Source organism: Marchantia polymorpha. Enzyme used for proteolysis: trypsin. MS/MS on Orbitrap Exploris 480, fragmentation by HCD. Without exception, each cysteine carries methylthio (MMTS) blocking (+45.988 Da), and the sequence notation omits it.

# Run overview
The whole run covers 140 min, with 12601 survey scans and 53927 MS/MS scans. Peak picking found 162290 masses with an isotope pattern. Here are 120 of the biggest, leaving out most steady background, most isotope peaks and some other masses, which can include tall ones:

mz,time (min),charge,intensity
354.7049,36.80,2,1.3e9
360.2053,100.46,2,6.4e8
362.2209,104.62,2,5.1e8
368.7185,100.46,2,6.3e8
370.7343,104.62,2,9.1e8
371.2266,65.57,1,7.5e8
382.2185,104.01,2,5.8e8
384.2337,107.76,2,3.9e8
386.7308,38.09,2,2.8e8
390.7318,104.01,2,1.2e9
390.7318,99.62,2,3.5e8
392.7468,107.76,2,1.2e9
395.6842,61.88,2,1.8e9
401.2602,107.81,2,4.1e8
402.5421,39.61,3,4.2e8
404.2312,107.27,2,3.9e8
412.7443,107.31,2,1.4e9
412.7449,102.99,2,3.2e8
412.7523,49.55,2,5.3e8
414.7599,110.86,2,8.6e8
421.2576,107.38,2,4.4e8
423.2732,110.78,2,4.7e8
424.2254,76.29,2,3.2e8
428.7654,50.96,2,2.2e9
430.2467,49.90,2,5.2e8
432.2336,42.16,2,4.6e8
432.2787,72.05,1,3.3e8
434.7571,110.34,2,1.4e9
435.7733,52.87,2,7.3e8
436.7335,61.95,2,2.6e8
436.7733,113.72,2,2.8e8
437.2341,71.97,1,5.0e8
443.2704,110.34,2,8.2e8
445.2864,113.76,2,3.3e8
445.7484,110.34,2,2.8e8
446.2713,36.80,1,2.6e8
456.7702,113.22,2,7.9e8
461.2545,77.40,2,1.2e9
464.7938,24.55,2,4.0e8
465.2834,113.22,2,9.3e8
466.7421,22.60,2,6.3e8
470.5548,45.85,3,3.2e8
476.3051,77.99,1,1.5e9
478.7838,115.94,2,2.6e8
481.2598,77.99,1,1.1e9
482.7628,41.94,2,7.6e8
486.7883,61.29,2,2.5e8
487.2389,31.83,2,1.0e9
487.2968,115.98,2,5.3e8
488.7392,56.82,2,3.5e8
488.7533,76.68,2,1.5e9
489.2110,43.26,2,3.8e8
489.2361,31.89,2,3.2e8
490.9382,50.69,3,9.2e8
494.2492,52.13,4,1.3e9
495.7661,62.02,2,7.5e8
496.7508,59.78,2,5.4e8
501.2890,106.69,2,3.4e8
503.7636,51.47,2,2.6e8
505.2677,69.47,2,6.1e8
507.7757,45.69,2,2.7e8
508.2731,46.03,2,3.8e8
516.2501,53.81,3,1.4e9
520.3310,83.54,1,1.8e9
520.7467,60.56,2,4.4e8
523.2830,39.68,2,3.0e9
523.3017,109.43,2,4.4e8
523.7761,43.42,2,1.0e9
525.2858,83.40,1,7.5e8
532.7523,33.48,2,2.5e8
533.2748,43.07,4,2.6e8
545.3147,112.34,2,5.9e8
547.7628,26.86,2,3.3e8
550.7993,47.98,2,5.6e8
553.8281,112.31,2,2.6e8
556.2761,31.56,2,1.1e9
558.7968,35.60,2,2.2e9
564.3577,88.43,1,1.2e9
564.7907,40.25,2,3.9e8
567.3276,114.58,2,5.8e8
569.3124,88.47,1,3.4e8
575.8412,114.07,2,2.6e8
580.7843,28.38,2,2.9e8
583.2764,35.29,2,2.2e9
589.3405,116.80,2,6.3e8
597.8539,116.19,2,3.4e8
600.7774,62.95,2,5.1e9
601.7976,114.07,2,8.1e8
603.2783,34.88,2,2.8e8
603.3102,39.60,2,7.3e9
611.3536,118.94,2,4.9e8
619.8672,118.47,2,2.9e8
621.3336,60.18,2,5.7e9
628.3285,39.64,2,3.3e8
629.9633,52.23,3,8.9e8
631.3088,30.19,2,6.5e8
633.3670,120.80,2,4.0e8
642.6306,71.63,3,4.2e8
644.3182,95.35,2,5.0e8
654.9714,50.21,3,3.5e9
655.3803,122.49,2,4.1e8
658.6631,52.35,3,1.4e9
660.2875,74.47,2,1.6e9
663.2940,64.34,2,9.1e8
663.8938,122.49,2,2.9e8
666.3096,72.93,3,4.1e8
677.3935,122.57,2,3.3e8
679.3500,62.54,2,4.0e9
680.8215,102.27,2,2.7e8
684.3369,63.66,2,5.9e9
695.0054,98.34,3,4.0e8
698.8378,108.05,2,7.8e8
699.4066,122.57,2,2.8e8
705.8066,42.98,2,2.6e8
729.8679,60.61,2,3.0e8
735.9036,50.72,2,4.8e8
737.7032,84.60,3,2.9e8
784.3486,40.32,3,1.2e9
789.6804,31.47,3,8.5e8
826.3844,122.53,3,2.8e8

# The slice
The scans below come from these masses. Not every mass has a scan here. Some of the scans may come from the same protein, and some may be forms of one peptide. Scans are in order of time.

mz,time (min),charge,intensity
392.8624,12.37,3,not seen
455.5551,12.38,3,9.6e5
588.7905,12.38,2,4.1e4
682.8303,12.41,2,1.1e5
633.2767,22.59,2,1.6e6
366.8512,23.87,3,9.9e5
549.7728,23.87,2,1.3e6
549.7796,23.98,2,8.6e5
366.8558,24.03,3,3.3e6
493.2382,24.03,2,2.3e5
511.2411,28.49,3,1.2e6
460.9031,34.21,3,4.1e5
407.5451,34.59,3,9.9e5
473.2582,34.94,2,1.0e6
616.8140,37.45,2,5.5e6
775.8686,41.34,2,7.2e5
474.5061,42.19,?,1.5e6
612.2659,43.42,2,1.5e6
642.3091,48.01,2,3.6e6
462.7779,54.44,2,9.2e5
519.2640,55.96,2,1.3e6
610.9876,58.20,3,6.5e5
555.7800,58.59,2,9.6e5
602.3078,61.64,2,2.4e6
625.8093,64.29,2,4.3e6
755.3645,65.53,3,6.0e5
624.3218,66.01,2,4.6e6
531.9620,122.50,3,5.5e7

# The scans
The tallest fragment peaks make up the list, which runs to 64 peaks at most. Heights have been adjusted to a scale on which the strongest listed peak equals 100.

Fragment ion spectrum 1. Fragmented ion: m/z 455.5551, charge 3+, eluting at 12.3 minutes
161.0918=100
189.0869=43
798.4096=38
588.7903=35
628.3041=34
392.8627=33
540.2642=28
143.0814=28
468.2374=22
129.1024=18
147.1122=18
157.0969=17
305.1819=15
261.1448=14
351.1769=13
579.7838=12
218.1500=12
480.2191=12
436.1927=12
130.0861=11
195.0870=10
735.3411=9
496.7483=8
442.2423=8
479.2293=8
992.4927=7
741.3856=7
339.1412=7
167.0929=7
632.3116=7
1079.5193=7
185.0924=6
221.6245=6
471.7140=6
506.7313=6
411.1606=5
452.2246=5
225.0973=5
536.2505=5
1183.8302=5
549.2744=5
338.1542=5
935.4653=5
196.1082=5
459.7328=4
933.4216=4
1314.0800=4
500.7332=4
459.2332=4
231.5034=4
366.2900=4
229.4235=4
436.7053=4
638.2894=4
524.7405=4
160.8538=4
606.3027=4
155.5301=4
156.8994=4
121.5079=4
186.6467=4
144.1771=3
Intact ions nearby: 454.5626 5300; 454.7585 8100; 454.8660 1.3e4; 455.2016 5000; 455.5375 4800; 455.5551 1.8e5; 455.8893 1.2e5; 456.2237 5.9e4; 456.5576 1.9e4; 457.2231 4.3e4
Explained peaks:
  147.1122 y(1)
  218.1500 y(2)
  305.1819 y(3)
  442.2423 y(4)
  221.6245 y(4)(2+)
  628.3041 y(6)
  741.3856 y(7)
  798.4096 y(8)
  935.4653 y(9)
  468.2374 y(9)(2+)
  992.4927 y(10)
  496.7483 y(10)(2+)
  1079.5193 y(11)
  540.2642 y(11)(2+)
  588.7903 y(12)(2+)
  392.8627 y(12)(3+)
  632.3116 y(13)(2+)
  189.0869 b(2)
  129.1024 y(1)-H2O
  130.0861 y(1)-NH3
  459.2332 y(9)-H2O(2+)
  579.7838 y(12)-H2O(2+)
  161.0918 a(2)
  157.0969 int(SP-CO)
  167.0929 int(GH-CO)
  185.0924 int(SP)
  195.0870 int(GH)
  225.0973 int(HS)
  339.1412 int(SGHG)
  411.1606 int(GEHS)
  436.1927 int(PSGHG)
  549.2744 int(PSGHGI)
  459.7328 y(9)-H2O(2+) iso1
Possible sequences:
#1 TSPSGHGIGEHSAK (99%)

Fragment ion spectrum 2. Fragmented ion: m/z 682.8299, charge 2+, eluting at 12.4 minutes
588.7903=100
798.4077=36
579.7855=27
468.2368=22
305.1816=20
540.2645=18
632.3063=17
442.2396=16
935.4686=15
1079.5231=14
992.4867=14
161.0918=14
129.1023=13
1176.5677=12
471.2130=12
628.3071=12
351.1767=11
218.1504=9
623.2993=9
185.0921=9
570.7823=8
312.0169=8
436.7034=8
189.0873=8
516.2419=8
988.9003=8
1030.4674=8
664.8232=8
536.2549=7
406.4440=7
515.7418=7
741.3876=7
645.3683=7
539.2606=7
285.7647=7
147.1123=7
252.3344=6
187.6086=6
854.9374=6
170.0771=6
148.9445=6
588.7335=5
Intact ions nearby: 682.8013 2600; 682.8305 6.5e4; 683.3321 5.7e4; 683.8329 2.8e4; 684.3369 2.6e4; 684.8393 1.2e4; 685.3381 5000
The same neutral mass as scan 1, at another charge and at about the same time. The peaks in common include that scan's y(8), y(9), y(9)(2+), y(10), y(11), y(11)(2+), y(12)(2+) and y(13)(2+).
Explained peaks:
  147.1123 y(1)
  218.1504 y(2)
  305.1816 y(3)
  442.2396 y(4)
  628.3071 y(6)
  741.3876 y(7)
  798.4077 y(8)
  935.4686 y(9)
  468.2368 y(9)(2+)
  992.4867 y(10)
  1079.5231 y(11)
  540.2645 y(11)(2+)
  1176.5677 y(12)
  588.7903 y(12)(2+)
  632.3063 y(13)(2+)
  189.0873 b(2)
  129.1023 y(1)-H2O
  579.7855 y(12)-H2O(2+)
  623.2993 y(13)-H2O(2+)
  161.0918 a(2)
  185.0921 int(SP)
Possible sequences:
#1 TSPSGHGIGEHSAK (99%)

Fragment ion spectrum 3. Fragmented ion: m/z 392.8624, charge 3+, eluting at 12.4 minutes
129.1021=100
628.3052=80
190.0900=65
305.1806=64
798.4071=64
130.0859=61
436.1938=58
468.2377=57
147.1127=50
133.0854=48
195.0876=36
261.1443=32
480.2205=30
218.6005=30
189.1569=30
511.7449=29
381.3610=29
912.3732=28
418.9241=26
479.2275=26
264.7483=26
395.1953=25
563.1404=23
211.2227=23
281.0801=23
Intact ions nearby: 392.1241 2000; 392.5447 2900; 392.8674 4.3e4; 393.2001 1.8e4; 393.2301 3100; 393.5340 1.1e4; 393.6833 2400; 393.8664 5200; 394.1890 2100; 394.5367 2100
Relative to scan 1, the neutral mass is about 188.08 Da lighter. Shared peaks include scan 1's y(1), y(3), y(6), y(8) and y(9)(2+).
Explained peaks:
  147.1127 y(1)
  305.1806 y(3)
  628.3052 y(6)
  798.4071 y(8)
  468.2377 y(9)(2+)
  190.0900 b(4)(2+)
  436.1938 b(5)
  218.6005 b(5)(2+)
  480.2205 b(10)(2+)
  129.1021 y(1)-H2O
  130.0859 y(1)-NH3
  195.0876 int(GH)
Possible sequences:
#1 PSGHGIGEHSAK (99%)

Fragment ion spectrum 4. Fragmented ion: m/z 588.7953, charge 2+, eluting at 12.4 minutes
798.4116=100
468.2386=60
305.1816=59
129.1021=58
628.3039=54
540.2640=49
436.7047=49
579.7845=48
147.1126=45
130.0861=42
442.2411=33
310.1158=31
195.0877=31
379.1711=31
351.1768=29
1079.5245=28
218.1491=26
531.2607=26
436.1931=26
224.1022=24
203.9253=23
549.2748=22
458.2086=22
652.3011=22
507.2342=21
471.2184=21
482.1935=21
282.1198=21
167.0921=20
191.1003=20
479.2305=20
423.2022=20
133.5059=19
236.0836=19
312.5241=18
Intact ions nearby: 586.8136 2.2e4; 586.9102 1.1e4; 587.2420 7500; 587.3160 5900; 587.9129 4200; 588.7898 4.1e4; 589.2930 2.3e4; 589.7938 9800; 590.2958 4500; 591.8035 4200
The same neutral mass as scan 3, at another charge and at about the same time. Recurring here: scan 3's b(5), y(1), y(3), y(6), y(8) and y(9)(2+).
Explained peaks:
  147.1126 y(1)
  218.1491 y(2)
  305.1816 y(3)
  442.2411 y(4)
  628.3039 y(6)
  798.4116 y(8)
  468.2386 y(9)(2+)
  1079.5245 y(11)
  540.2640 y(11)(2+)
  379.1711 b(4)
  436.1931 b(5)
  549.2748 b(6)
  436.7047 b(9)(2+)
  129.1021 y(1)-H2O
  130.0861 y(1)-NH3
  224.1022 b(3)-H2O
  531.2607 b(6)-H2O
  471.2184 b(10)-H2O(2+)
  351.1768 a(4)
  579.7845 prec-H2O(2+)
  167.0921 int(GH-CO)
  195.0877 int(GH)
  282.1198 int(SGH)
Possible sequences:
#1 PSGHGIGEHSAK (90%)

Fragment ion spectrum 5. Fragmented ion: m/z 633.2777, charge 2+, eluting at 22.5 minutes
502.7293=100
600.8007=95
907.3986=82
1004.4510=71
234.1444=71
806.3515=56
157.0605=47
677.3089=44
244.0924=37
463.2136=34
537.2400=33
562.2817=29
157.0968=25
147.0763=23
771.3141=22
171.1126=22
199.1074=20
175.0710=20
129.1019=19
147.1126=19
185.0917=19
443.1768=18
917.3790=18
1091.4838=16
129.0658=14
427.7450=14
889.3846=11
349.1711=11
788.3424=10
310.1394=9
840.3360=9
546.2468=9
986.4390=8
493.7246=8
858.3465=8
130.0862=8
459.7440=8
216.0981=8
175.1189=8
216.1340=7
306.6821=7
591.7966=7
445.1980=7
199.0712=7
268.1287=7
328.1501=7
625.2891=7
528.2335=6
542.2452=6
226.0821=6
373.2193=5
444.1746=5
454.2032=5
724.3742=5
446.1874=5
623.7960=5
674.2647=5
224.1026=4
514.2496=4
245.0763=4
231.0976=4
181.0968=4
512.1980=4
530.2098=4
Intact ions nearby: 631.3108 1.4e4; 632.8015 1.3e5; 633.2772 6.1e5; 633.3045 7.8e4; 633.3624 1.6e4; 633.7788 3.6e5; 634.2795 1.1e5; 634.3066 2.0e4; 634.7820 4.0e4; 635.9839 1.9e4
Explained peaks:
  147.1126 y(1)
  234.1444 y(2)
  349.1711 y(3)
  463.2136 y(4)
  562.2817 y(5)
  677.3089 y(6)
  806.3515 y(7)
  907.3986 y(8)
  454.2032 y(8)(2+)
  1004.4510 y(9)
  502.7293 y(9)(2+)
  1091.4838 y(10)
  546.2468 y(10)(2+)
  175.0710 b(2)
  917.3790 b(9)
  129.1019 y(1)-H2O
  130.0862 y(1)-NH3
  216.1340 y(2)-H2O
  446.1874 y(4)-NH3
  788.3424 y(7)-H2O
  889.3846 y(8)-H2O
  986.4390 y(9)-H2O
  493.7246 y(9)-H2O(2+)
  537.2400 y(10)-H2O(2+)
  157.0605 b(2)-H2O
  244.0924 b(3)-H2O
  147.0763 a(2)
  157.0968 int(SP-CO)
  171.1126 int(PT-CO)
  181.0968 int(PT-H2O)
  185.0917 int(SP)
  199.1074 int(PT)
  231.0976 int(TE)
  245.0763 int(ED)
  310.1394 int(PTE-H2O)
  328.1501 int(PTE)
  443.1768 int(PTED)
  444.1746 int(DVND)
  542.2452 int(PTEDV)
Possible sequences:
#1 SSSPTEDVNDSK (99%)

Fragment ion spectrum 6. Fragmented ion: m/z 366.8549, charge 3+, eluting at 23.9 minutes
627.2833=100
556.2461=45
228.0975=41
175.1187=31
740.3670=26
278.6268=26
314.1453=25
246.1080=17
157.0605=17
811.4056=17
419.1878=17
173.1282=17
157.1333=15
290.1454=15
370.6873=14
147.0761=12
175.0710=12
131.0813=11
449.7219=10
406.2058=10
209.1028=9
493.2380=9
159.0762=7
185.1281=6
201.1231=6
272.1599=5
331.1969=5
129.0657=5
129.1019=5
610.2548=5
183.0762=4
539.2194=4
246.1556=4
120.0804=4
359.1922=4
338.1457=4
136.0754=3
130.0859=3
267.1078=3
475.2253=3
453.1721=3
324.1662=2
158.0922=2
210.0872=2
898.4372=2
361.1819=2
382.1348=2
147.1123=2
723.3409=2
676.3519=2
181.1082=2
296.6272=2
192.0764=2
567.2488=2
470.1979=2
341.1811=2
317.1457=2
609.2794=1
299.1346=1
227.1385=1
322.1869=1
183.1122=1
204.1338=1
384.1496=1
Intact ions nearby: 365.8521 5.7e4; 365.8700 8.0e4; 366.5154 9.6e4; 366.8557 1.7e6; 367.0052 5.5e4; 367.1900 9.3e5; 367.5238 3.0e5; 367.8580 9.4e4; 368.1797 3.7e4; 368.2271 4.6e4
Explained peaks:
  175.1187 y(1)
  290.1454 y(2)
  419.1878 y(3)
  556.2461 y(4)
  278.6268 y(4)(2+)
  627.2833 y(5)
  314.1453 y(5)(2+)
  740.3670 y(6)
  370.6873 y(6)(2+)
  811.4056 y(7)
  406.2058 y(7)(2+)
  898.4372 y(8)
  449.7219 y(8)(2+)
  493.2380 y(9)(2+)
  201.1231 b(2)
  359.1922 b(4)
  158.0922 y(1)-NH3
  539.2194 y(4)-NH3
  610.2548 y(5)-NH3
  723.3409 y(6)-NH3
  183.1122 b(2)-H2O
  341.1811 b(4)-H2O
  173.1282 a(2)
  331.1969 a(4)
  361.1819 prec-NH3(3+)
  131.0813 int(SA-CO)
  147.0761 int(SS-CO)
  157.0605 int(SS-H2O)
  157.1333 int(AI-CO)
  159.0762 int(SA)
  175.0710 int(SS)
  181.1082 int(AH-CO)
  185.1281 int(AI)
  209.1028 int(AH)
  228.0975 int(SSA-H2O)
  246.1080 int(SSA)
  267.1078 int(HE)
  272.1599 int(SAI)
  322.1869 int(IAH)
  338.1457 int(AHE)
  382.1348 int(HED)
  453.1721 int(AHED)
Possible sequences:
#1 ISSAIAHEDR (99%)

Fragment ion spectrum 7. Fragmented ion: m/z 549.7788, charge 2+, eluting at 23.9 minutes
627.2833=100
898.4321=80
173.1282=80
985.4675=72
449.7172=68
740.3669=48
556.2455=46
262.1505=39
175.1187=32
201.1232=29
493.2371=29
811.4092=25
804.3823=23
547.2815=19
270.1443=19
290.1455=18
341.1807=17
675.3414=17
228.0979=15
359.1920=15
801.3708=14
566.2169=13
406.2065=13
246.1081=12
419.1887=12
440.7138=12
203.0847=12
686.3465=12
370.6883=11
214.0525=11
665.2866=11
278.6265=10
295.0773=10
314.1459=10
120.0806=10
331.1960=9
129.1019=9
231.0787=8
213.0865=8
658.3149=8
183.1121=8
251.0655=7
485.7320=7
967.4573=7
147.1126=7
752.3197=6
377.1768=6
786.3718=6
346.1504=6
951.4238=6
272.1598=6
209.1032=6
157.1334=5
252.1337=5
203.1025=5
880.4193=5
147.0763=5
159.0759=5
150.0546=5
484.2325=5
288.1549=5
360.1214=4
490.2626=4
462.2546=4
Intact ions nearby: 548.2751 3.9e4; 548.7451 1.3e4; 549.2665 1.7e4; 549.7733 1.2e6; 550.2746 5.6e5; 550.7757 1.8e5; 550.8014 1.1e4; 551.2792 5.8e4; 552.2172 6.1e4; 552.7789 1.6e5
Same neutral mass as scan 6, at another charge and at about the same time. Recurring here: scan 6's y(5)(2+), y(6), y(6)(2+), y(7), y(7)(2+), y(8), y(8)(2+) and y(9)(2+).
Explained peaks:
  175.1187 y(1)
  290.1455 y(2)
  419.1887 y(3)
  556.2455 y(4)
  627.2833 y(5)
  314.1459 y(5)(2+)
  740.3669 y(6)
  370.6883 y(6)(2+)
  811.4092 y(7)
  406.2065 y(7)(2+)
  898.4321 y(8)
  449.7172 y(8)(2+)
  985.4675 y(9)
  493.2371 y(9)(2+)
  201.1232 b(2)
  288.1549 b(3)
  359.1920 b(4)
  880.4193 y(8)-H2O
  440.7138 y(8)-H2O(2+)
  967.4573 y(9)-H2O
  484.2325 y(9)-H2O(2+)
  183.1121 b(2)-H2O
  270.1443 b(3)-H2O
  341.1807 b(4)-H2O
  173.1282 a(2)
  331.1960 a(4)
  159.0759 int(SA)
  209.1032 int(AH)
  228.0979 int(SSA-H2O)
  246.1081 int(SSA)
  272.1598 int(SAI)
Possible sequences:
#1 ISSAIAHEDR (99%)

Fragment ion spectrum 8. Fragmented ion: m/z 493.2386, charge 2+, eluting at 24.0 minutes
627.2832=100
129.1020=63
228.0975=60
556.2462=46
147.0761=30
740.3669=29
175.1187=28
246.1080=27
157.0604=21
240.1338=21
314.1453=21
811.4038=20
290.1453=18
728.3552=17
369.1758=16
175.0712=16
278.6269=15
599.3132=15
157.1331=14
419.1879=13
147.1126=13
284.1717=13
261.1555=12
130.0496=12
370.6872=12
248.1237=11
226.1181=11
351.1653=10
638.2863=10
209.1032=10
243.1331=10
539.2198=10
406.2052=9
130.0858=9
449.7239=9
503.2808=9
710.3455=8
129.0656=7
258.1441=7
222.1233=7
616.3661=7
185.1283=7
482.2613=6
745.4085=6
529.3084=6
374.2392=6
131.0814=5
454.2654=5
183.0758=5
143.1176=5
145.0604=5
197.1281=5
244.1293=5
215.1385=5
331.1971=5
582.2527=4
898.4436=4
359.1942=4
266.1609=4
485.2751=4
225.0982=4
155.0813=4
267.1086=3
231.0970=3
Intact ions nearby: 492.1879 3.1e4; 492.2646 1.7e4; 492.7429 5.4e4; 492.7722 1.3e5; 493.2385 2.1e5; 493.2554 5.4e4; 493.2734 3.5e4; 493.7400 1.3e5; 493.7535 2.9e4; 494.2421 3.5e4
Relative to scan 6, the neutral mass is about 113.08 Da lighter. The two peak together, so the shorter may have broken off the longer in the ion source. Shared peaks include that scan's y(5), y(5)(2+), y(6), y(6)(2+), y(7), y(7)(2+), y(8) and y(8)(2+). Moved by the same mass: that scan's b(4) to 246.1080 (b(3) here).
Explained peaks:
  175.1187 y(1)
  290.1453 y(2)
  419.1879 y(3)
  556.2462 y(4)
  278.6269 y(4)(2+)
  627.2832 y(5)
  314.1453 y(5)(2+)
  740.3669 y(6)
  370.6872 y(6)(2+)
  811.4038 y(7)
  406.2052 y(7)(2+)
  898.4436 y(8)
  449.7239 y(8)(2+)
  175.0712 b(2)
  246.1080 b(3)
  359.1942 b(4)
  539.2198 y(4)-NH3
  157.0604 b(2)-H2O
  228.0975 b(3)-H2O
  147.0761 a(2)
  331.1971 a(4)
  157.1331 int(AI-CO)
  185.1283 int(AI)
  209.1032 int(AH)
  267.1086 int(HE)
Possible sequences:
#1 SSAIAHEDR (99%)

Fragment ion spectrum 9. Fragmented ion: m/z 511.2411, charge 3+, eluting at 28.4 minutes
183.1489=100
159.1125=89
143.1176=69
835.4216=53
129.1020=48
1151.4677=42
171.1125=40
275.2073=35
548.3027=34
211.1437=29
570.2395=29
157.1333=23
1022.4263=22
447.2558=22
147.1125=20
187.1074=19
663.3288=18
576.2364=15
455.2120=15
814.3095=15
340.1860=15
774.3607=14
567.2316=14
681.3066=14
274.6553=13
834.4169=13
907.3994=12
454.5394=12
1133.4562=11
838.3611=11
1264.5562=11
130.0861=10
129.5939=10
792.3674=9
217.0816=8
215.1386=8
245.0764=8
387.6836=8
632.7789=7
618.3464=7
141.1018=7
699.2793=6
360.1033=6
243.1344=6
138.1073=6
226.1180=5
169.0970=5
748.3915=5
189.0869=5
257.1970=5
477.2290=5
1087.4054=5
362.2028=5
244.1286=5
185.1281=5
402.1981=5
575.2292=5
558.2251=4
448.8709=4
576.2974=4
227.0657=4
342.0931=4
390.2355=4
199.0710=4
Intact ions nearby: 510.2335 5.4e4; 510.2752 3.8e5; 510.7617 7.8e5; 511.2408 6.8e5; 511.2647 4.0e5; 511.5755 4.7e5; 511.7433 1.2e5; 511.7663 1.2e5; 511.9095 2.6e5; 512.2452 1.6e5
Explained peaks:
  147.1125 y(1)
  275.2073 y(2)
  138.1073 y(2)(2+)
  390.2355 y(3)
  447.2558 y(4)
  548.3027 y(5)
  274.6553 y(5)(2+)
  663.3288 y(6)
  792.3674 y(7)
  907.3994 y(8)
  1022.4263 y(9)
  1151.4677 y(10)
  576.2364 y(10)(2+)
  1264.5562 y(11)
  632.7789 y(11)(2+)
  681.3066 y(12)(2+)
  454.5394 y(12)(3+)
  171.1125 b(2)
  129.1020 y(1)-H2O
  130.0861 y(1)-NH3
  257.1970 y(2)-H2O
  129.5939 y(2)-NH3(2+)
  187.1074 y(3)-NH3(2+)
  774.3607 y(7)-H2O
  387.6836 y(7)-H2O(2+)
  1133.4562 y(10)-H2O
  567.2316 y(10)-H2O(2+)
  143.1176 a(2)
  141.1018 int(AP-CO)
  169.0970 int(AP)
  183.1489 int(PI-CO)
  189.0869 int(DT-CO)
  199.0710 int(DT-H2O)
  211.1437 int(PI)
  215.1386 int(IE-CO)
  217.0816 int(DT)
  227.0657 int(ED-H2O)
  243.1344 int(IE)
  244.1286 int(DK)
  245.0764 int(ED)
  340.1860 int(PIE)
  342.0931 int(EDD-H2O)
  360.1033 int(EDD)
  402.1981 int(TGDK)
  455.2120 int(PIED)
  570.2395 int(PIEDD)
  699.2793 int(PIEDDE)
Possible sequences:
#1 VAPIEDDEDTGDKK (99%)

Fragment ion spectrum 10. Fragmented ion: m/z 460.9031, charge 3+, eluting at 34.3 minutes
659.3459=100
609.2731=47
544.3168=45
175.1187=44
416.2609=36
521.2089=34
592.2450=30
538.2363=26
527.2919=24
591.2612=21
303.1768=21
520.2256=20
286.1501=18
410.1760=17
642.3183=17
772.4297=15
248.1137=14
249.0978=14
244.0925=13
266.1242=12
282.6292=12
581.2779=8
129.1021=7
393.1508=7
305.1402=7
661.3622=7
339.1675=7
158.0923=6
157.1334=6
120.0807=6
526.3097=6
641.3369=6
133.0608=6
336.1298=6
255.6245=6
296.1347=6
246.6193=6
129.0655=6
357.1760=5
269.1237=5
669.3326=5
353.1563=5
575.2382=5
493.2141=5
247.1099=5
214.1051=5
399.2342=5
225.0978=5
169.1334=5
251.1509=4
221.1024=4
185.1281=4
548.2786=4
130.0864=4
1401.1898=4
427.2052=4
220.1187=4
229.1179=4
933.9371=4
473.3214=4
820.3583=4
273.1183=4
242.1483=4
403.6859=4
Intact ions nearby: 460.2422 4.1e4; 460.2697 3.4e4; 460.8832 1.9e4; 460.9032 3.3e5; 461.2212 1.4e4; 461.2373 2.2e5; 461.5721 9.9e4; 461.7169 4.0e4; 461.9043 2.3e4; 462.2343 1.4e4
Explained peaks:
  175.1187 y(1)
  303.1768 y(2)
  416.2609 y(3)
  544.3168 y(4)
  659.3459 y(5)
  772.4297 y(6)
  266.1242 b(2)
  353.1563 b(3)
  410.1760 b(4)
  538.2363 b(5)
  609.2731 b(6)
  305.1402 b(6)(2+)
  158.0923 y(1)-NH3
  286.1501 y(2)-NH3
  399.2342 y(3)-NH3
  526.3097 y(4)-H2O
  527.2919 y(4)-NH3
  641.3369 y(5)-H2O
  642.3183 y(5)-NH3
  248.1137 b(2)-H2O
  249.0978 b(2)-NH3
  336.1298 b(3)-NH3
  393.1508 b(4)-NH3
  520.2256 b(5)-H2O
  521.2089 b(5)-NH3
  591.2612 b(6)-H2O
  592.2450 b(6)-NH3
  296.1347 b(6)-H2O(2+)
  820.3583 b(8)-NH3
  581.2779 a(6)
  157.1334 int(AL-CO)
  185.1281 int(AL)
  225.0978 int(HS)
  229.1179 int(LD)
  242.1483 int(QL)
  244.0925 int(DQ)
  273.1183 int(SGQ)
  357.1760 int(LDQ)
Possible sequences:
#1 QHSGQALDQLQR (99%)

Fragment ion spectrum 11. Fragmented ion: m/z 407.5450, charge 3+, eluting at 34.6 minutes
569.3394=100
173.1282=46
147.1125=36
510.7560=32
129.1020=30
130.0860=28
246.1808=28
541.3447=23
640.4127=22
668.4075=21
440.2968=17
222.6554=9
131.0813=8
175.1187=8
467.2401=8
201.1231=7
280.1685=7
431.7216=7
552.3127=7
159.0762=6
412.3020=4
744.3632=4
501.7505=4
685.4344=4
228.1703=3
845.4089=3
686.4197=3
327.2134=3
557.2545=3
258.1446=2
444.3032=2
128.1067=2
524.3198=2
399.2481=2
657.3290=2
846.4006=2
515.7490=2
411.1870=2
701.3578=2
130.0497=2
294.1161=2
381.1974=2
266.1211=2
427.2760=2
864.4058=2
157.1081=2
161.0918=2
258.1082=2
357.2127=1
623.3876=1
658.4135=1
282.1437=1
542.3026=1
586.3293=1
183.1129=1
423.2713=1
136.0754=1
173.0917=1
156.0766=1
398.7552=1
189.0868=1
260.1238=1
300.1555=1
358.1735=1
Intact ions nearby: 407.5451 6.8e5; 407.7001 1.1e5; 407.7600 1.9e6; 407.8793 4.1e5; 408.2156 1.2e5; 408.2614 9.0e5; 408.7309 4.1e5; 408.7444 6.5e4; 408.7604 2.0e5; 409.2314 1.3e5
Explained peaks:
  175.1187 y(1)
  444.3032 y(3)
  222.6554 y(3)(2+)
  280.1685 y(4)(2+)
  381.1974 y(6)(2+)
  431.7216 y(7)(2+)
  467.2401 y(8)(2+)
  510.7560 y(9)(2+)
  201.1231 b(2)
  157.1081 y(1)-H2O
  427.2760 y(3)-NH3
  542.3026 y(4)-NH3
  657.3290 y(5)-NH3
  744.3632 y(6)-NH3
  845.4089 y(7)-NH3
  501.7505 y(9)-H2O(2+)
  183.1129 b(2)-H2O
  173.1282 a(2)
  260.1238 int(SAT)
Possible sequences:
#1 SLSATSDDLRR (99%)
Likely interfering peptide: RLGLEVK/2 at m/z 407.76, with y(1) 147.1125, y(2) 246.1808, b(3) 327.2134, b(4) 440.2968, b(5) 569.3394, y(6) 658.4135, b(6) 668.4075

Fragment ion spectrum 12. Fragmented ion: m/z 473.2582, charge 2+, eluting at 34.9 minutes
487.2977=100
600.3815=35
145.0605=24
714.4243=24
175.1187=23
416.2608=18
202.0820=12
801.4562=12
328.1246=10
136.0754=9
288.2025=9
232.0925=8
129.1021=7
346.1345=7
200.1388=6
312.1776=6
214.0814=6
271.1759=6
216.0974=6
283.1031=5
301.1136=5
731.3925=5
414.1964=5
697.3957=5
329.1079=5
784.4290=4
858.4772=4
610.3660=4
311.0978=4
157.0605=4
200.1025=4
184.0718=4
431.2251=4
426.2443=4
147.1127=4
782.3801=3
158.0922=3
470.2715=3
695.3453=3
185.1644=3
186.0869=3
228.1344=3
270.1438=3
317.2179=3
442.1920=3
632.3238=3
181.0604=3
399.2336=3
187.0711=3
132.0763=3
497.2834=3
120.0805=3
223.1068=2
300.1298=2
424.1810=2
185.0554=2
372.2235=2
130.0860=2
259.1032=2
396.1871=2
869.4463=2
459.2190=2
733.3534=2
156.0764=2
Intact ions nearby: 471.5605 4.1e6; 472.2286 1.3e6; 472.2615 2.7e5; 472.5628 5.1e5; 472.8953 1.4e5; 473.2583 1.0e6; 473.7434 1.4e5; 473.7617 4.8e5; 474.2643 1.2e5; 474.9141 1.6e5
Explained peaks:
  175.1187 y(1)
  288.2025 y(2)
  416.2608 y(3)
  487.2977 y(4)
  600.3815 y(5)
  714.4243 y(6)
  801.4562 y(7)
  858.4772 y(8)
  145.0605 b(2)
  232.0925 b(3)
  346.1345 b(4)
  459.2190 b(5)
  158.0922 y(1)-NH3
  271.1759 y(2)-NH3
  399.2336 y(3)-NH3
  470.2715 y(4)-NH3
  697.3957 y(6)-NH3
  784.4290 y(7)-NH3
  214.0814 b(3)-H2O
  328.1246 b(4)-H2O
  329.1079 b(4)-NH3
  442.1920 b(5)-NH3
  431.2251 a(5)
  184.0718 int(SN-H2O)
  200.1025 int(AQ)
  200.1388 int(NI-CO)
  202.0820 int(SN)
  228.1344 int(NI)
  259.1032 int(GSN)
Possible sequences:
#1 SGSNIAQIR (99%)

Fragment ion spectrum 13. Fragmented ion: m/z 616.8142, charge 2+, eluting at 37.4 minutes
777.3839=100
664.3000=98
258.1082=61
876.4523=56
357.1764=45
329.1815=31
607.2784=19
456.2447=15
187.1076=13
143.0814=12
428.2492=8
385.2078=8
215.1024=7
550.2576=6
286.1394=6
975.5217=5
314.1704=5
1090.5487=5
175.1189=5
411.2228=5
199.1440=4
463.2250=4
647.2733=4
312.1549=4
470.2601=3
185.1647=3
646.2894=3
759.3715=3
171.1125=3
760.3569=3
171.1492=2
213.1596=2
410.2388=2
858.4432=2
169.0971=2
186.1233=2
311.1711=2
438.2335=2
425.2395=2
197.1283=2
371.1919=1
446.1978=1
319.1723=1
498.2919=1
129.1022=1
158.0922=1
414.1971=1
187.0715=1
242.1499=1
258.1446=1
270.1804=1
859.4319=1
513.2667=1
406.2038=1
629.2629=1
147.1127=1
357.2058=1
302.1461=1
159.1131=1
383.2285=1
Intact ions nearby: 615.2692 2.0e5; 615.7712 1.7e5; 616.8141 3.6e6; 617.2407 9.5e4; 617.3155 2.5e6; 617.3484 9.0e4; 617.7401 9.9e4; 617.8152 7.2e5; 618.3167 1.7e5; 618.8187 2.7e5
Explained peaks:
  175.1189 y(1)
  319.1723 y(3)
  406.2038 y(4)
  463.2250 y(5)
  550.2576 y(6)
  607.2784 y(7)
  664.3000 y(8)
  777.3839 y(9)
  876.4523 y(10)
  975.5217 y(11)
  1090.5487 y(12)
  143.0814 b(2)
  258.1082 b(3)
  357.1764 b(4)
  456.2447 b(5)
  158.0922 y(1)-NH3
  302.1461 y(3)-NH3
  446.1978 y(5)-NH3
  646.2894 y(8)-H2O
  647.2733 y(8)-NH3
  759.3715 y(9)-H2O
  760.3569 y(9)-NH3
  858.4432 y(10)-H2O
  859.4319 y(10)-NH3
  438.2335 b(5)-H2O
  329.1815 a(4)
  428.2492 a(5)
  171.1125 int(IG)
  171.1492 int(VV-CO)
  185.1647 int(VI-CO)
  187.0715 int(AD)
  187.1076 int(DV-CO)
  199.1440 int(VV)
  213.1596 int(VI)
  215.1024 int(DV)
  270.1804 int(VIG)
  286.1394 int(ADV)
  314.1704 int(DVV)
  385.2078 int(ADVV)
Possible sequences:
#1 AADVVIGGSGSGSR (99%)

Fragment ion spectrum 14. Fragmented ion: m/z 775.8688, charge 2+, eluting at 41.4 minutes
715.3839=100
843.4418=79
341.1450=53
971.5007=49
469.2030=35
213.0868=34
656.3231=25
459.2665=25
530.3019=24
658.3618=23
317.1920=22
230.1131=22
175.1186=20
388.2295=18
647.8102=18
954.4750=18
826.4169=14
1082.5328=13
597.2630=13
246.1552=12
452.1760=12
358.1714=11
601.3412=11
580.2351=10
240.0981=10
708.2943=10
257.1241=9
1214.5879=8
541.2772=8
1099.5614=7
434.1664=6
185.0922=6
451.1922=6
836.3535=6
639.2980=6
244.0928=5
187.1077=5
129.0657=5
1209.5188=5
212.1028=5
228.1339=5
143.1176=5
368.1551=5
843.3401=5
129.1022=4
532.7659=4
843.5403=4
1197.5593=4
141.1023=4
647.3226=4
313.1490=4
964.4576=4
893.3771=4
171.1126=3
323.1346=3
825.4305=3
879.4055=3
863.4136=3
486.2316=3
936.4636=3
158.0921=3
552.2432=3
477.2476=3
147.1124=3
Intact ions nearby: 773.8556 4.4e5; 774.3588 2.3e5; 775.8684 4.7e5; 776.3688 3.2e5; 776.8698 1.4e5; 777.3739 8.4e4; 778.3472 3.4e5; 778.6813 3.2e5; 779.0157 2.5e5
Explained peaks:
  175.1186 y(1)
  246.1552 y(2)
  317.1920 y(3)
  388.2295 y(4)
  459.2665 y(5)
  530.3019 y(6)
  601.3412 y(7)
  658.3618 y(8)
  715.3839 y(9)
  843.4418 y(10)
  971.5007 y(11)
  1099.5614 y(12)
  1214.5879 y(13)
  656.3231 y(14)(2+)
  240.0981 b(2)
  452.1760 b(4)
  580.2351 b(5)
  708.2943 b(6)
  836.3535 b(7)
  893.3771 b(8)
  158.0921 y(1)-NH3
  826.4169 y(10)-NH3
  954.4750 y(11)-NH3
  1082.5328 y(12)-NH3
  1197.5593 y(13)-NH3
  647.3226 y(14)-H2O(2+)
  647.8102 y(14)-NH3(2+)
  434.1664 b(4)-H2O
  212.1028 a(2)
  552.2432 a(5)
  129.0657 int(GA)
  185.0922 int(PD-CO)
  213.0868 int(PD)
  244.0928 int(DQ)
  257.1241 int(QQ)
  341.1450 int(QPD)
  469.2030 int(QPDQ)
  597.2630 int(PDQQQ)
Possible sequences:
#1 [-17.0265]-QQPDQQQGGAAAAAAR (99%)

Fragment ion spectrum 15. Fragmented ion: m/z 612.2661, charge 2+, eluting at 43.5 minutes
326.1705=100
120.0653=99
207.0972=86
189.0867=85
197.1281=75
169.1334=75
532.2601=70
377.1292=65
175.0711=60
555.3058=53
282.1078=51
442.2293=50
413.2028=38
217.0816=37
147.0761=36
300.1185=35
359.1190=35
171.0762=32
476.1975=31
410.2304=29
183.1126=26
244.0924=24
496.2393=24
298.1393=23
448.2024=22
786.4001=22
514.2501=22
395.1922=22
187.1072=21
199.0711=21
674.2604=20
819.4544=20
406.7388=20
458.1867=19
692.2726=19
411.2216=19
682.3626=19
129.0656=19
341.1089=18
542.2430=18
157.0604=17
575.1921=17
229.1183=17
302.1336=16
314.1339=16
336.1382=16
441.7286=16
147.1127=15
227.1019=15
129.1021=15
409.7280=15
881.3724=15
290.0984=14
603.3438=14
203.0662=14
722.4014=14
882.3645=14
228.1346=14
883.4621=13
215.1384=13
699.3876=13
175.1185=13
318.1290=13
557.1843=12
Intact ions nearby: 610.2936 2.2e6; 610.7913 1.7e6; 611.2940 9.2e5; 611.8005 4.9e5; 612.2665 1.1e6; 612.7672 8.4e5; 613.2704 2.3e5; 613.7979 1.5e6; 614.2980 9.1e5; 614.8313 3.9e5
Explained peaks:
  120.0653 y(1)
  207.0972 y(2)
  336.1382 y(3)
  532.2601 y(5)
  175.0711 b(2)
  377.1292 b(4)
  476.1975 b(5)
  692.2726 b(7)
  189.0867 y(2)-H2O
  318.1290 y(3)-H2O
  514.2501 y(5)-H2O
  157.0604 b(2)-H2O
  244.0924 b(3)-H2O
  359.1190 b(4)-H2O
  458.1867 b(5)-H2O
  674.2604 b(7)-H2O
  147.0761 a(2)
  448.2024 a(5)
  290.0984 int(SSD)
  302.1336 int(SDV)
  314.1339 int(SEP)
  326.1705 int(EPV)
  413.2028 int(VSEP)
Possible sequences:
#1 SSSDVSEPVEST (99%)

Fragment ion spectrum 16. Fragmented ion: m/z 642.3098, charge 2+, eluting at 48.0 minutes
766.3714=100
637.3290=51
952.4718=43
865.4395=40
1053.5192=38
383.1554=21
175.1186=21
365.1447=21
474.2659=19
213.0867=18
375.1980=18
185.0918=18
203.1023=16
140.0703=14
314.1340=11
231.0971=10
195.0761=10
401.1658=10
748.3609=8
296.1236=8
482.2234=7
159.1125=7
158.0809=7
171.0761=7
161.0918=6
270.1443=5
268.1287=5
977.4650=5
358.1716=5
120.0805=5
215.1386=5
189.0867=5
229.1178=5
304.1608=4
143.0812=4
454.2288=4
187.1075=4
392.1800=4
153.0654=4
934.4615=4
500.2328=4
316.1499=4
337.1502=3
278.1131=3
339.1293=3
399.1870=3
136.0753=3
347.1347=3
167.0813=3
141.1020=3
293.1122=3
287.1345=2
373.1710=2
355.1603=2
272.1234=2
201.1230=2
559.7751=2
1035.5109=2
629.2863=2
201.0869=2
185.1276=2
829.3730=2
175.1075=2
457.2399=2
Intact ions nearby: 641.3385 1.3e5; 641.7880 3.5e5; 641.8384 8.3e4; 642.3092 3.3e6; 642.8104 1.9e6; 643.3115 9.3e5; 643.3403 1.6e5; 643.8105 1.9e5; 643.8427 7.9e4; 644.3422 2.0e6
Explained peaks:
  175.1186 y(1)
  304.1608 y(2)
  375.1980 y(3)
  474.2659 y(4)
  637.3290 y(5)
  766.3714 y(6)
  865.4395 y(7)
  952.4718 y(8)
  1053.5192 y(9)
  231.0971 b(2)
  287.1345 y(2)-NH3
  358.1716 y(3)-NH3
  457.2399 y(4)-NH3
  748.3609 y(6)-H2O
  934.4615 y(8)-H2O
  1035.5109 y(9)-H2O
  213.0867 b(2)-H2O
  314.1340 b(3)-H2O
  401.1658 b(4)-H2O
  500.2328 b(5)-H2O
  203.1023 a(2)
  159.1125 int(SV-CO)
  161.0918 int(TS-CO)
  171.0761 int(TS-H2O)
  187.1075 int(SV)
  189.0867 int(TS)
  201.0869 int(AE)
  201.1230 int(VE-CO)
  229.1178 int(VE)
  293.1122 int(EY)
  316.1499 int(SVE)
  392.1800 int(VEY)
  136.0753 immonium Y
Possible sequences:
#1 ETTSVEYVAER (99%)

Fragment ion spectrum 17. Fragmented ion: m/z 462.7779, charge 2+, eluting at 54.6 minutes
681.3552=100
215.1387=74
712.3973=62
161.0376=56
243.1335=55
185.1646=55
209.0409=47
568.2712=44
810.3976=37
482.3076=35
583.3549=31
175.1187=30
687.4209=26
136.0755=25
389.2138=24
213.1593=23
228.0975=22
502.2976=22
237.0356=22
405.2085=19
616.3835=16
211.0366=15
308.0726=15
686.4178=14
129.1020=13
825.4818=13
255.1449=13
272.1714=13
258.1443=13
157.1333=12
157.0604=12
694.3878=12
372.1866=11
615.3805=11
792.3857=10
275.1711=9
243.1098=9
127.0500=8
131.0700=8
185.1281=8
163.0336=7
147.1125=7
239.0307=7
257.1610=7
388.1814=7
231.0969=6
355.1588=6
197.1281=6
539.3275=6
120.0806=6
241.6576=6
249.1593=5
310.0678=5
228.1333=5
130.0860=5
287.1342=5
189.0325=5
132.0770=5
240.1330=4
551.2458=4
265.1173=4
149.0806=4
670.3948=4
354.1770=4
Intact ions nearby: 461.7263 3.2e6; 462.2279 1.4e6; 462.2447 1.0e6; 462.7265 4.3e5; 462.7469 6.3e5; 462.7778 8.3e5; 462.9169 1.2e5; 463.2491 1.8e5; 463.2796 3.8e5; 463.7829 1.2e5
Explained peaks:
  175.1187 y(1)
  272.1714 y(2)
  482.3076 y(4)
  241.6576 y(4)(2+)
  583.3549 y(5)
  712.3973 y(6)
  825.4818 y(7)
  213.1593 b(2)
  255.1449 y(2)-NH3
  694.3878 y(6)-H2O
  185.1646 a(2)
Possible sequences:
#1 VLETPIPR (99%)
Likely interfering peptide: SCALINQK/2 at m/z 461.73, with y(1) 147.1125, b(2) 237.0356, y(2) 275.1711, b(3) 308.0726, y(3) 389.2138, y(4) 502.2976, y(5) 615.3805, y(6) 686.4178

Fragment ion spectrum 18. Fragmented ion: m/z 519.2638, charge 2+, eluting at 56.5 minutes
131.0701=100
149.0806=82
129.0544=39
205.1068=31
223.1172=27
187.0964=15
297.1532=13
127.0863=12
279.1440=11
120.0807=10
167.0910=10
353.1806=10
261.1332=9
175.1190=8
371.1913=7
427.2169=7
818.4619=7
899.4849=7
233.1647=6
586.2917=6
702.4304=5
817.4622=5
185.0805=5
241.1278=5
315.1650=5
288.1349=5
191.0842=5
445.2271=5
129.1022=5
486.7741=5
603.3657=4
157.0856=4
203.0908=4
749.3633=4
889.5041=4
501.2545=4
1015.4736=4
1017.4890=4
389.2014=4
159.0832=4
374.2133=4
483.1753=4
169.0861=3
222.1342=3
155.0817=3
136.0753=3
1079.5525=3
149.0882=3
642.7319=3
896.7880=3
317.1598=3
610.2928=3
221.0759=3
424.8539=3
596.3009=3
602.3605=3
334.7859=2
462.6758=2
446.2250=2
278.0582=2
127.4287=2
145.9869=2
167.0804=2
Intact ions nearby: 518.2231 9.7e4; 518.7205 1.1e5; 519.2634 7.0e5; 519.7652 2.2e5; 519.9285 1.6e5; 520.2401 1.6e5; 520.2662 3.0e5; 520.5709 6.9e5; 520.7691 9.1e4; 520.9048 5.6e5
Explained peaks: none made
Possible sequences: no reliable match

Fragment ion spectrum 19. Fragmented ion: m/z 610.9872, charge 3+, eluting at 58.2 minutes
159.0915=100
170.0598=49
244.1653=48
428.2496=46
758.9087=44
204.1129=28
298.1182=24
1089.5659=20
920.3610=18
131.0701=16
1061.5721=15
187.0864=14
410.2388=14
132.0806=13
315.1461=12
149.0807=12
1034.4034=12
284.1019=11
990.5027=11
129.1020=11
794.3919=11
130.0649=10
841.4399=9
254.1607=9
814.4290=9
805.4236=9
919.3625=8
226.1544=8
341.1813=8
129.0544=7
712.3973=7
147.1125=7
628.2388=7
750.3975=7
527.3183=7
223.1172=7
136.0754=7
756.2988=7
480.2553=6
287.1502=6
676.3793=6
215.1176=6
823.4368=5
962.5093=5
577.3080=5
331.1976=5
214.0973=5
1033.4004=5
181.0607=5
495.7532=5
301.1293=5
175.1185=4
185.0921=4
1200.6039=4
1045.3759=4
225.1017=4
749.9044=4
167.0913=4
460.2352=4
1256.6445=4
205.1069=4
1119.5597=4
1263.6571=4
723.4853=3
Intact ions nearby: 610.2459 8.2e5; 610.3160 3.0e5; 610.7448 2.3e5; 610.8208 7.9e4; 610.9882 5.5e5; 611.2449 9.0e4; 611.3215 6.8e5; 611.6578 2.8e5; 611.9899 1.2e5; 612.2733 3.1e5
Explained peaks:
  147.1125 y(1)
  244.1653 y(2)
  331.1976 y(3)
  428.2496 y(4)
  527.3183 y(5)
  712.3973 y(7)
  841.4399 y(8)
  1263.6571 y(12)
  758.9087 y(14)(2+)
  315.1461 b(2)
  794.3919 b(6)
  1119.5597 b(9)
  129.1020 y(1)-H2O
  226.1544 y(2)-H2O
  410.2388 y(4)-H2O
  823.4368 y(8)-H2O
  749.9044 y(14)-H2O(2+)
  750.3975 y(14)-NH3(2+)
  814.4290 y(15)-NH3(2+)
  298.1182 b(2)-NH3
  287.1502 a(2)
  185.0921 int(PS)
  254.1607 int(PR)
  480.2553 int(PRPE)
  577.3080 int(PRPEP)
  676.3793 int(PRPEPV)
  159.0915 immonium W
Possible sequences:
#1 WQPRPEPVENAVPSPK (99%)

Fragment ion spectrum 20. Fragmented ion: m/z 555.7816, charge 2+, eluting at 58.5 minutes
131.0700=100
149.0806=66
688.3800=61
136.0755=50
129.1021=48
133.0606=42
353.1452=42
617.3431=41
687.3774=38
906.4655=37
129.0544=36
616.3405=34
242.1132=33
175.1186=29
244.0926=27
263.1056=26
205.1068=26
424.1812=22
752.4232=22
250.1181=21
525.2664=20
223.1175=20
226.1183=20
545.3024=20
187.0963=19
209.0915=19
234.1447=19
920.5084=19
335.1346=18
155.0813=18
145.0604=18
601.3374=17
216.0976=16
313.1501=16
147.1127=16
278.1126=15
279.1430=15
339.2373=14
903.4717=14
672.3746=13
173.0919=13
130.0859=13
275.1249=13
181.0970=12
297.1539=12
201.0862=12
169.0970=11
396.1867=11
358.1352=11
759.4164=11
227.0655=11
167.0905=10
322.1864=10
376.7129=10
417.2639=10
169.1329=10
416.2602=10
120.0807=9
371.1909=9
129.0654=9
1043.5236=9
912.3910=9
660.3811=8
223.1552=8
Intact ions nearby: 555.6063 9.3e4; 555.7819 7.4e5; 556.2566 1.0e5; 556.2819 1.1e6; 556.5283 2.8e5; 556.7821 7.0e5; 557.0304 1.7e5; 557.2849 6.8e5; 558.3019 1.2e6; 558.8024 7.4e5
Explained peaks:
  175.1186 y(1)
  416.2602 y(3)
  545.3024 y(4)
  616.3405 y(5)
  687.3774 y(6)
  209.0915 b(2)
  353.1452 b(4)
  424.1812 b(5)
  278.1126 b(3)-H2O
  335.1346 b(4)-H2O
  181.0970 a(2)
  396.1867 a(5)
Possible sequences:
#1 [-17.0265]-QPSGAAAELQR (99%)

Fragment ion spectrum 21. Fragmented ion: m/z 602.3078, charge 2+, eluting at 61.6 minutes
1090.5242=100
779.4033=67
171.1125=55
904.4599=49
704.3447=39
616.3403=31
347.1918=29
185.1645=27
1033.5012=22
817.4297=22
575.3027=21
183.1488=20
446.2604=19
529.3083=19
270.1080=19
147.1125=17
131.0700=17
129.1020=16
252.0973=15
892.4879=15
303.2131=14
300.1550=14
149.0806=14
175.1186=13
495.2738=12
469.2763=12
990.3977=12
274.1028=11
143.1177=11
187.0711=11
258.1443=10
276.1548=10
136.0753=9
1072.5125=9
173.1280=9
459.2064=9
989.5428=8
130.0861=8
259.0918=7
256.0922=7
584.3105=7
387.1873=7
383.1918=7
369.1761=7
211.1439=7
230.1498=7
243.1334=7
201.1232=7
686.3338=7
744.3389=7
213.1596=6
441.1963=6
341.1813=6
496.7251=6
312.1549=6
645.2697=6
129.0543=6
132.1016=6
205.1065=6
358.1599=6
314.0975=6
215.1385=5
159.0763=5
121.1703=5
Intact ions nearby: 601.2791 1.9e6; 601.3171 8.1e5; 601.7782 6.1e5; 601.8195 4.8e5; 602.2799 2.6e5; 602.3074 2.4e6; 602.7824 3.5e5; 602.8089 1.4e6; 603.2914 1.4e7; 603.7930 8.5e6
Explained peaks:
  147.1125 y(1)
  276.1548 y(2)
  347.1918 y(3)
  446.2604 y(4)
  575.3027 y(5)
  704.3447 y(6)
  817.4297 y(7)
  904.4599 y(8)
  1033.5012 y(9)
  1090.5242 y(10)
  171.1125 b(2)
  300.1550 b(3)
  387.1873 b(4)
  129.1020 y(1)-H2O
  130.0861 y(1)-NH3
  258.1443 y(2)-H2O
  686.3338 y(6)-H2O
  1072.5125 y(10)-H2O
  369.1761 b(4)-H2O
  143.1177 a(2)
  159.0763 int(GE-CO)
  173.1280 int(SL-CO)
  187.0711 int(GE)
  201.1232 int(SL)
  215.1385 int(LE-CO)
  243.1334 int(LE)
  256.0922 int(GES-H2O)
  259.0918 int(EE)
  274.1028 int(GES)
  358.1599 int(EEV)
  459.2064 int(ESLE)
Possible sequences:
#1 IGESLEEVAEK (99%)

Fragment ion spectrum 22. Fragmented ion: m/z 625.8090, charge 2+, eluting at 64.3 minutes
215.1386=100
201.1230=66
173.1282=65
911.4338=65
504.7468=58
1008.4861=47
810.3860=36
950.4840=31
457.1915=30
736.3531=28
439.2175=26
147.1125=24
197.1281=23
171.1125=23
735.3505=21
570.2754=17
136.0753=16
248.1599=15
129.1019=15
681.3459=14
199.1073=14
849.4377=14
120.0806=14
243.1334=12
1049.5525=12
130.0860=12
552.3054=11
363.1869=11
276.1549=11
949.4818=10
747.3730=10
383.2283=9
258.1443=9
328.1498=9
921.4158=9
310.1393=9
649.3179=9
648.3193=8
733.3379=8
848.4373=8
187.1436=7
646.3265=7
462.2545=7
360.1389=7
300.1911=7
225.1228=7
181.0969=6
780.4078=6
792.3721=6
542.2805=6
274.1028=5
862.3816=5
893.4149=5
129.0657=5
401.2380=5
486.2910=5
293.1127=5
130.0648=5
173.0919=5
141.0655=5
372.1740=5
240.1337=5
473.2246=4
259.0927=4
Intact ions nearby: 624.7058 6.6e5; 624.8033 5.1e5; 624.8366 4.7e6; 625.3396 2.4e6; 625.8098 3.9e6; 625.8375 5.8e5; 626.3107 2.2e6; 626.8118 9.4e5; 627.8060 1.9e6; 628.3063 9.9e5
Explained peaks:
  147.1125 y(1)
  276.1549 y(2)
  439.2175 y(3)
  552.3054 y(4)
  681.3459 y(5)
  810.3860 y(6)
  911.4338 y(7)
  1008.4861 y(8)
  504.7468 y(8)(2+)
  243.1334 b(2)
  570.2754 b(5)
  129.1019 y(1)-H2O
  130.0860 y(1)-NH3
  258.1443 y(2)-H2O
  792.3721 y(6)-H2O
  893.4149 y(7)-H2O
  225.1228 b(2)-H2O
  215.1386 a(2)
  542.2805 a(5)
  171.1125 int(PT-CO)
  181.0969 int(PT-H2O)
  199.1073 int(PT)
  259.0927 int(EE)
  293.1127 int(YE)
  310.1393 int(PTE-H2O)
  328.1498 int(PTE)
  360.1389 int(TEE)
  372.1740 int(EEI)
  457.1915 int(PTEE)
  473.2246 int(TEEI)
  733.3379 int(PTEEIY)
  136.0753 immonium Y
Possible sequences:
#1 ELPTEEIYEK (99%)
Likely interfering peptide: SLVTISGEVDTK/2 at m/z 624.84, with b(2) 201.1230, y(2) 248.1599, b(3) 300.1911, y(3) 363.1869, b(4) 401.2380, y(4) 462.2545, y(6) 648.3193, y(7) 735.3505, y(8) 848.4373, y(9) 949.4818

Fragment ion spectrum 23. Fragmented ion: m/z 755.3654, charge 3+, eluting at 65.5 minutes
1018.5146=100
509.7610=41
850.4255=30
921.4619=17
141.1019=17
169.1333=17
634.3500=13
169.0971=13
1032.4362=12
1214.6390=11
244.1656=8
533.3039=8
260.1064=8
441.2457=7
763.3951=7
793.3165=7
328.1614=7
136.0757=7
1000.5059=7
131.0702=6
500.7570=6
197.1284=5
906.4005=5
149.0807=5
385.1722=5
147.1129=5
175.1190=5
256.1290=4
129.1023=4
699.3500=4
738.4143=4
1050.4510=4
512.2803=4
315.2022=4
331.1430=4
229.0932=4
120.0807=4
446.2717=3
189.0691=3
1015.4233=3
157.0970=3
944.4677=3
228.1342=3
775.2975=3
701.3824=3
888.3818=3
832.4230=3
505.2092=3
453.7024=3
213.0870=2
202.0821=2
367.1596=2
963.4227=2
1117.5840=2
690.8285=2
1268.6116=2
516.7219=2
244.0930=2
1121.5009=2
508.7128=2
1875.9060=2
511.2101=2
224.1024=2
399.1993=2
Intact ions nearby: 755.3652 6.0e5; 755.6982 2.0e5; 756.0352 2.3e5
Explained peaks:
  175.1190 y(1)
  446.2717 y(4)
  533.3039 y(5)
  634.3500 y(6)
  763.3951 y(7)
  850.4255 y(8)
  921.4619 y(9)
  1018.5146 y(10)
  509.7610 y(10)(2+)
  1117.5840 y(11)
  1214.6390 y(12)
  189.0691 b(2)
  260.1064 b(3)
  331.1430 b(4)
  505.2092 b(6)
  793.3165 b(9)
  906.4005 b(10)
  963.4227 b(11)
  1050.4510 b(12)
  832.4230 y(8)-H2O
  1000.5059 y(10)-H2O
  500.7570 y(10)-H2O(2+)
  775.2975 b(9)-H2O
  888.3818 b(10)-H2O
  1032.4362 b(12)-H2O
  141.1019 int(PA-CO)
  169.0971 int(PA)
  169.1333 int(PV-CO)
  197.1284 int(PV)
  202.0821 int(SN)
  228.1342 int(NL)
  256.1290 int(PAS)
  385.1722 int(PASE)
Possible sequences:
#1 MGAASSSSNLGSPVPASETSASLR (99%)

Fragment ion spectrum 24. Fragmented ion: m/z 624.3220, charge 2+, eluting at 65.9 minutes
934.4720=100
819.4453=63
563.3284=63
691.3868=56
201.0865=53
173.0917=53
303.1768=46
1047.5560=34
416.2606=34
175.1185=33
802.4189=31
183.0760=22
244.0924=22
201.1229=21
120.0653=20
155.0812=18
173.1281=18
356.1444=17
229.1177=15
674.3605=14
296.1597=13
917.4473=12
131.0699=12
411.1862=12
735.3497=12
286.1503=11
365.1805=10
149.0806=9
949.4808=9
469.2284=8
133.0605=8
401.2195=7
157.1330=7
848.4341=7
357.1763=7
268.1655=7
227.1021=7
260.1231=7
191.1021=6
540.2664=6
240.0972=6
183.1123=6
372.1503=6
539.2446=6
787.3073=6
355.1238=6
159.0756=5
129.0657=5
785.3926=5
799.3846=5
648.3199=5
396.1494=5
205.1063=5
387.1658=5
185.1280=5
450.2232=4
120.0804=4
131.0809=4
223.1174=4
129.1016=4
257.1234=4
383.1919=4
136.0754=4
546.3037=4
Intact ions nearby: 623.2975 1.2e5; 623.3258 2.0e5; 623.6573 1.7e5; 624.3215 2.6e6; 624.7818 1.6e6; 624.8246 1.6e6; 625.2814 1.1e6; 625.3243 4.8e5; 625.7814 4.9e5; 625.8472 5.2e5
Explained peaks:
  175.1185 y(1)
  303.1768 y(2)
  416.2606 y(3)
  563.3284 y(4)
  691.3868 y(5)
  819.4453 y(6)
  934.4720 y(7)
  1047.5560 y(8)
  201.0865 b(2)
  286.1503 y(2)-NH3
  546.3037 y(4)-NH3
  674.3605 y(5)-NH3
  802.4189 y(6)-NH3
  917.4473 y(7)-NH3
  183.0760 b(2)-H2O
  296.1597 b(3)-H2O
  411.1862 b(4)-H2O
  539.2446 b(5)-H2O
  173.0917 a(2)
  157.1330 int(AL-CO)
  185.1280 int(AL)
  201.1229 int(LD-CO)
  229.1177 int(LD)
  244.0924 int(DQ)
  257.1234 int(QQ)
  357.1763 int(LDQ)
  372.1503 int(DQQ)
  120.0804 immonium F
Possible sequences:
#1 EALDQQFIQR (99%)

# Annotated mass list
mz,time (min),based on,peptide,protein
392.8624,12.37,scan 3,PSGHGIGEHSAK,Zinc-ribbon domain-containing protein (A0AAF6AS88)
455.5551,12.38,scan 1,TSPSGHGIGEHSAK,Zinc-ribbon domain-containing protein (A0AAF6AS88)
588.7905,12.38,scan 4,PSGHGIGEHSAK,Zinc-ribbon domain-containing protein (A0AAF6AS88)
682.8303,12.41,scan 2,TSPSGHGIGEHSAK,Zinc-ribbon domain-containing protein (A0AAF6AS88)
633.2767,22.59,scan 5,SSSPTEDVNDSK,Letm1 RBD domain-containing protein (A0AAF6BMT4)
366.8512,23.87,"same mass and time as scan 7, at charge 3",ISSAIAHEDR,Zinc-ribbon domain-containing protein (A0AAF6AS88)
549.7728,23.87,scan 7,ISSAIAHEDR,Zinc-ribbon domain-containing protein (A0AAF6AS88)
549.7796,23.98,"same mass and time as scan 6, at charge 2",ISSAIAHEDR,Zinc-ribbon domain-containing protein (A0AAF6AS88)
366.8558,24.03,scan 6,ISSAIAHEDR,Zinc-ribbon domain-containing protein (A0AAF6AS88)
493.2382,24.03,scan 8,SSAIAHEDR,Zinc-ribbon domain-containing protein (A0AAF6AS88)
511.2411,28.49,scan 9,VAPIEDDEDTGDKK,Letm1 RBD domain-containing protein (A0AAF6BMT4)
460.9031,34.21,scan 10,QHSGQALDQLQR,Zinc-ribbon domain-containing protein (A0AAF6AS88)
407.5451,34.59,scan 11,SLSATSDDLRR,Zinc-ribbon domain-containing protein (A0AAF6AS88)
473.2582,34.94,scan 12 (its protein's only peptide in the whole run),SGSNIAQIR,K Homology domain-containing protein (A0A176VDJ8) (rests on one peptide)
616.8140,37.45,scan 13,AADVVIGGSGSGSR,Zinc-ribbon domain-containing protein (A0AAF6AS88)
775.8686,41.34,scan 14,[-17.0265]-QQPDQQQGGAAAAAAR,Zinc-ribbon domain-containing protein (A0AAF6AS88)
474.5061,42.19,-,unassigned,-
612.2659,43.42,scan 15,SSSDVSEPVEST,ATP-dependent Clp protease proteolytic subunit (A0A176W3A0)
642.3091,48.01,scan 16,ETTSVEYVAER,Zinc-ribbon domain-containing protein (A0AAF6AS88)
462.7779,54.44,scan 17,VLETPIPR,Letm1 RBD domain-containing protein (A0AAF6BMT4)
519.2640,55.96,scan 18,unassigned,-
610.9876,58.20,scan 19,WQPRPEPVENAVPSPK,Zinc-ribbon domain-containing protein (A0AAF6AS88)
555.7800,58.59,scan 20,[-17.0265]-QPSGAAAELQR,Zinc-ribbon domain-containing protein (A0AAF6AS88)
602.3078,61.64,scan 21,IGESLEEVAEK,Letm1 RBD domain-containing protein (A0AAF6BMT4)
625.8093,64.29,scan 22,ELPTEEIYEK,ATP-dependent Clp protease proteolytic subunit (A0A176W3A0)
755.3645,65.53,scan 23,MGAASSSSNLGSPVPASETSASLR,Zinc-ribbon domain-containing protein (A0AAF6AS88)
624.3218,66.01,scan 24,EALDQQFIQR,Zinc-ribbon domain-containing protein (A0AAF6AS88)
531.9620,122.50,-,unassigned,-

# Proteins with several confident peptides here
- Scans 1, 2, 3, 4, 6, 7, 8, 10, 11, 13, 14, 16, 19, 20, 23 and 24: 13 peptides of Zinc-ribbon domain-containing protein (Mp_1g20340, A0AAF6AS88). These scans cover residues 155-170, 296-306, 319-330, 370-399, 407-416, 419-429, 442-451, 566-589, 822-832 and 1009-1022 of its 1201 residues.
- Scans 5, 9, 17 and 21: 4 peptides of Letm1 RBD domain-containing protein (Mp_6g02540, A0AAF6BMT4). These scans cover residues 224-245, 325-335 and 835-846 of its 846 residues.
- Scans 15 and 22: 2 peptides of ATP-dependent Clp protease proteolytic subunit (AXG93_1440s1170, A0A176W3A0). These scans cover residues 307-328 of its 328 residues.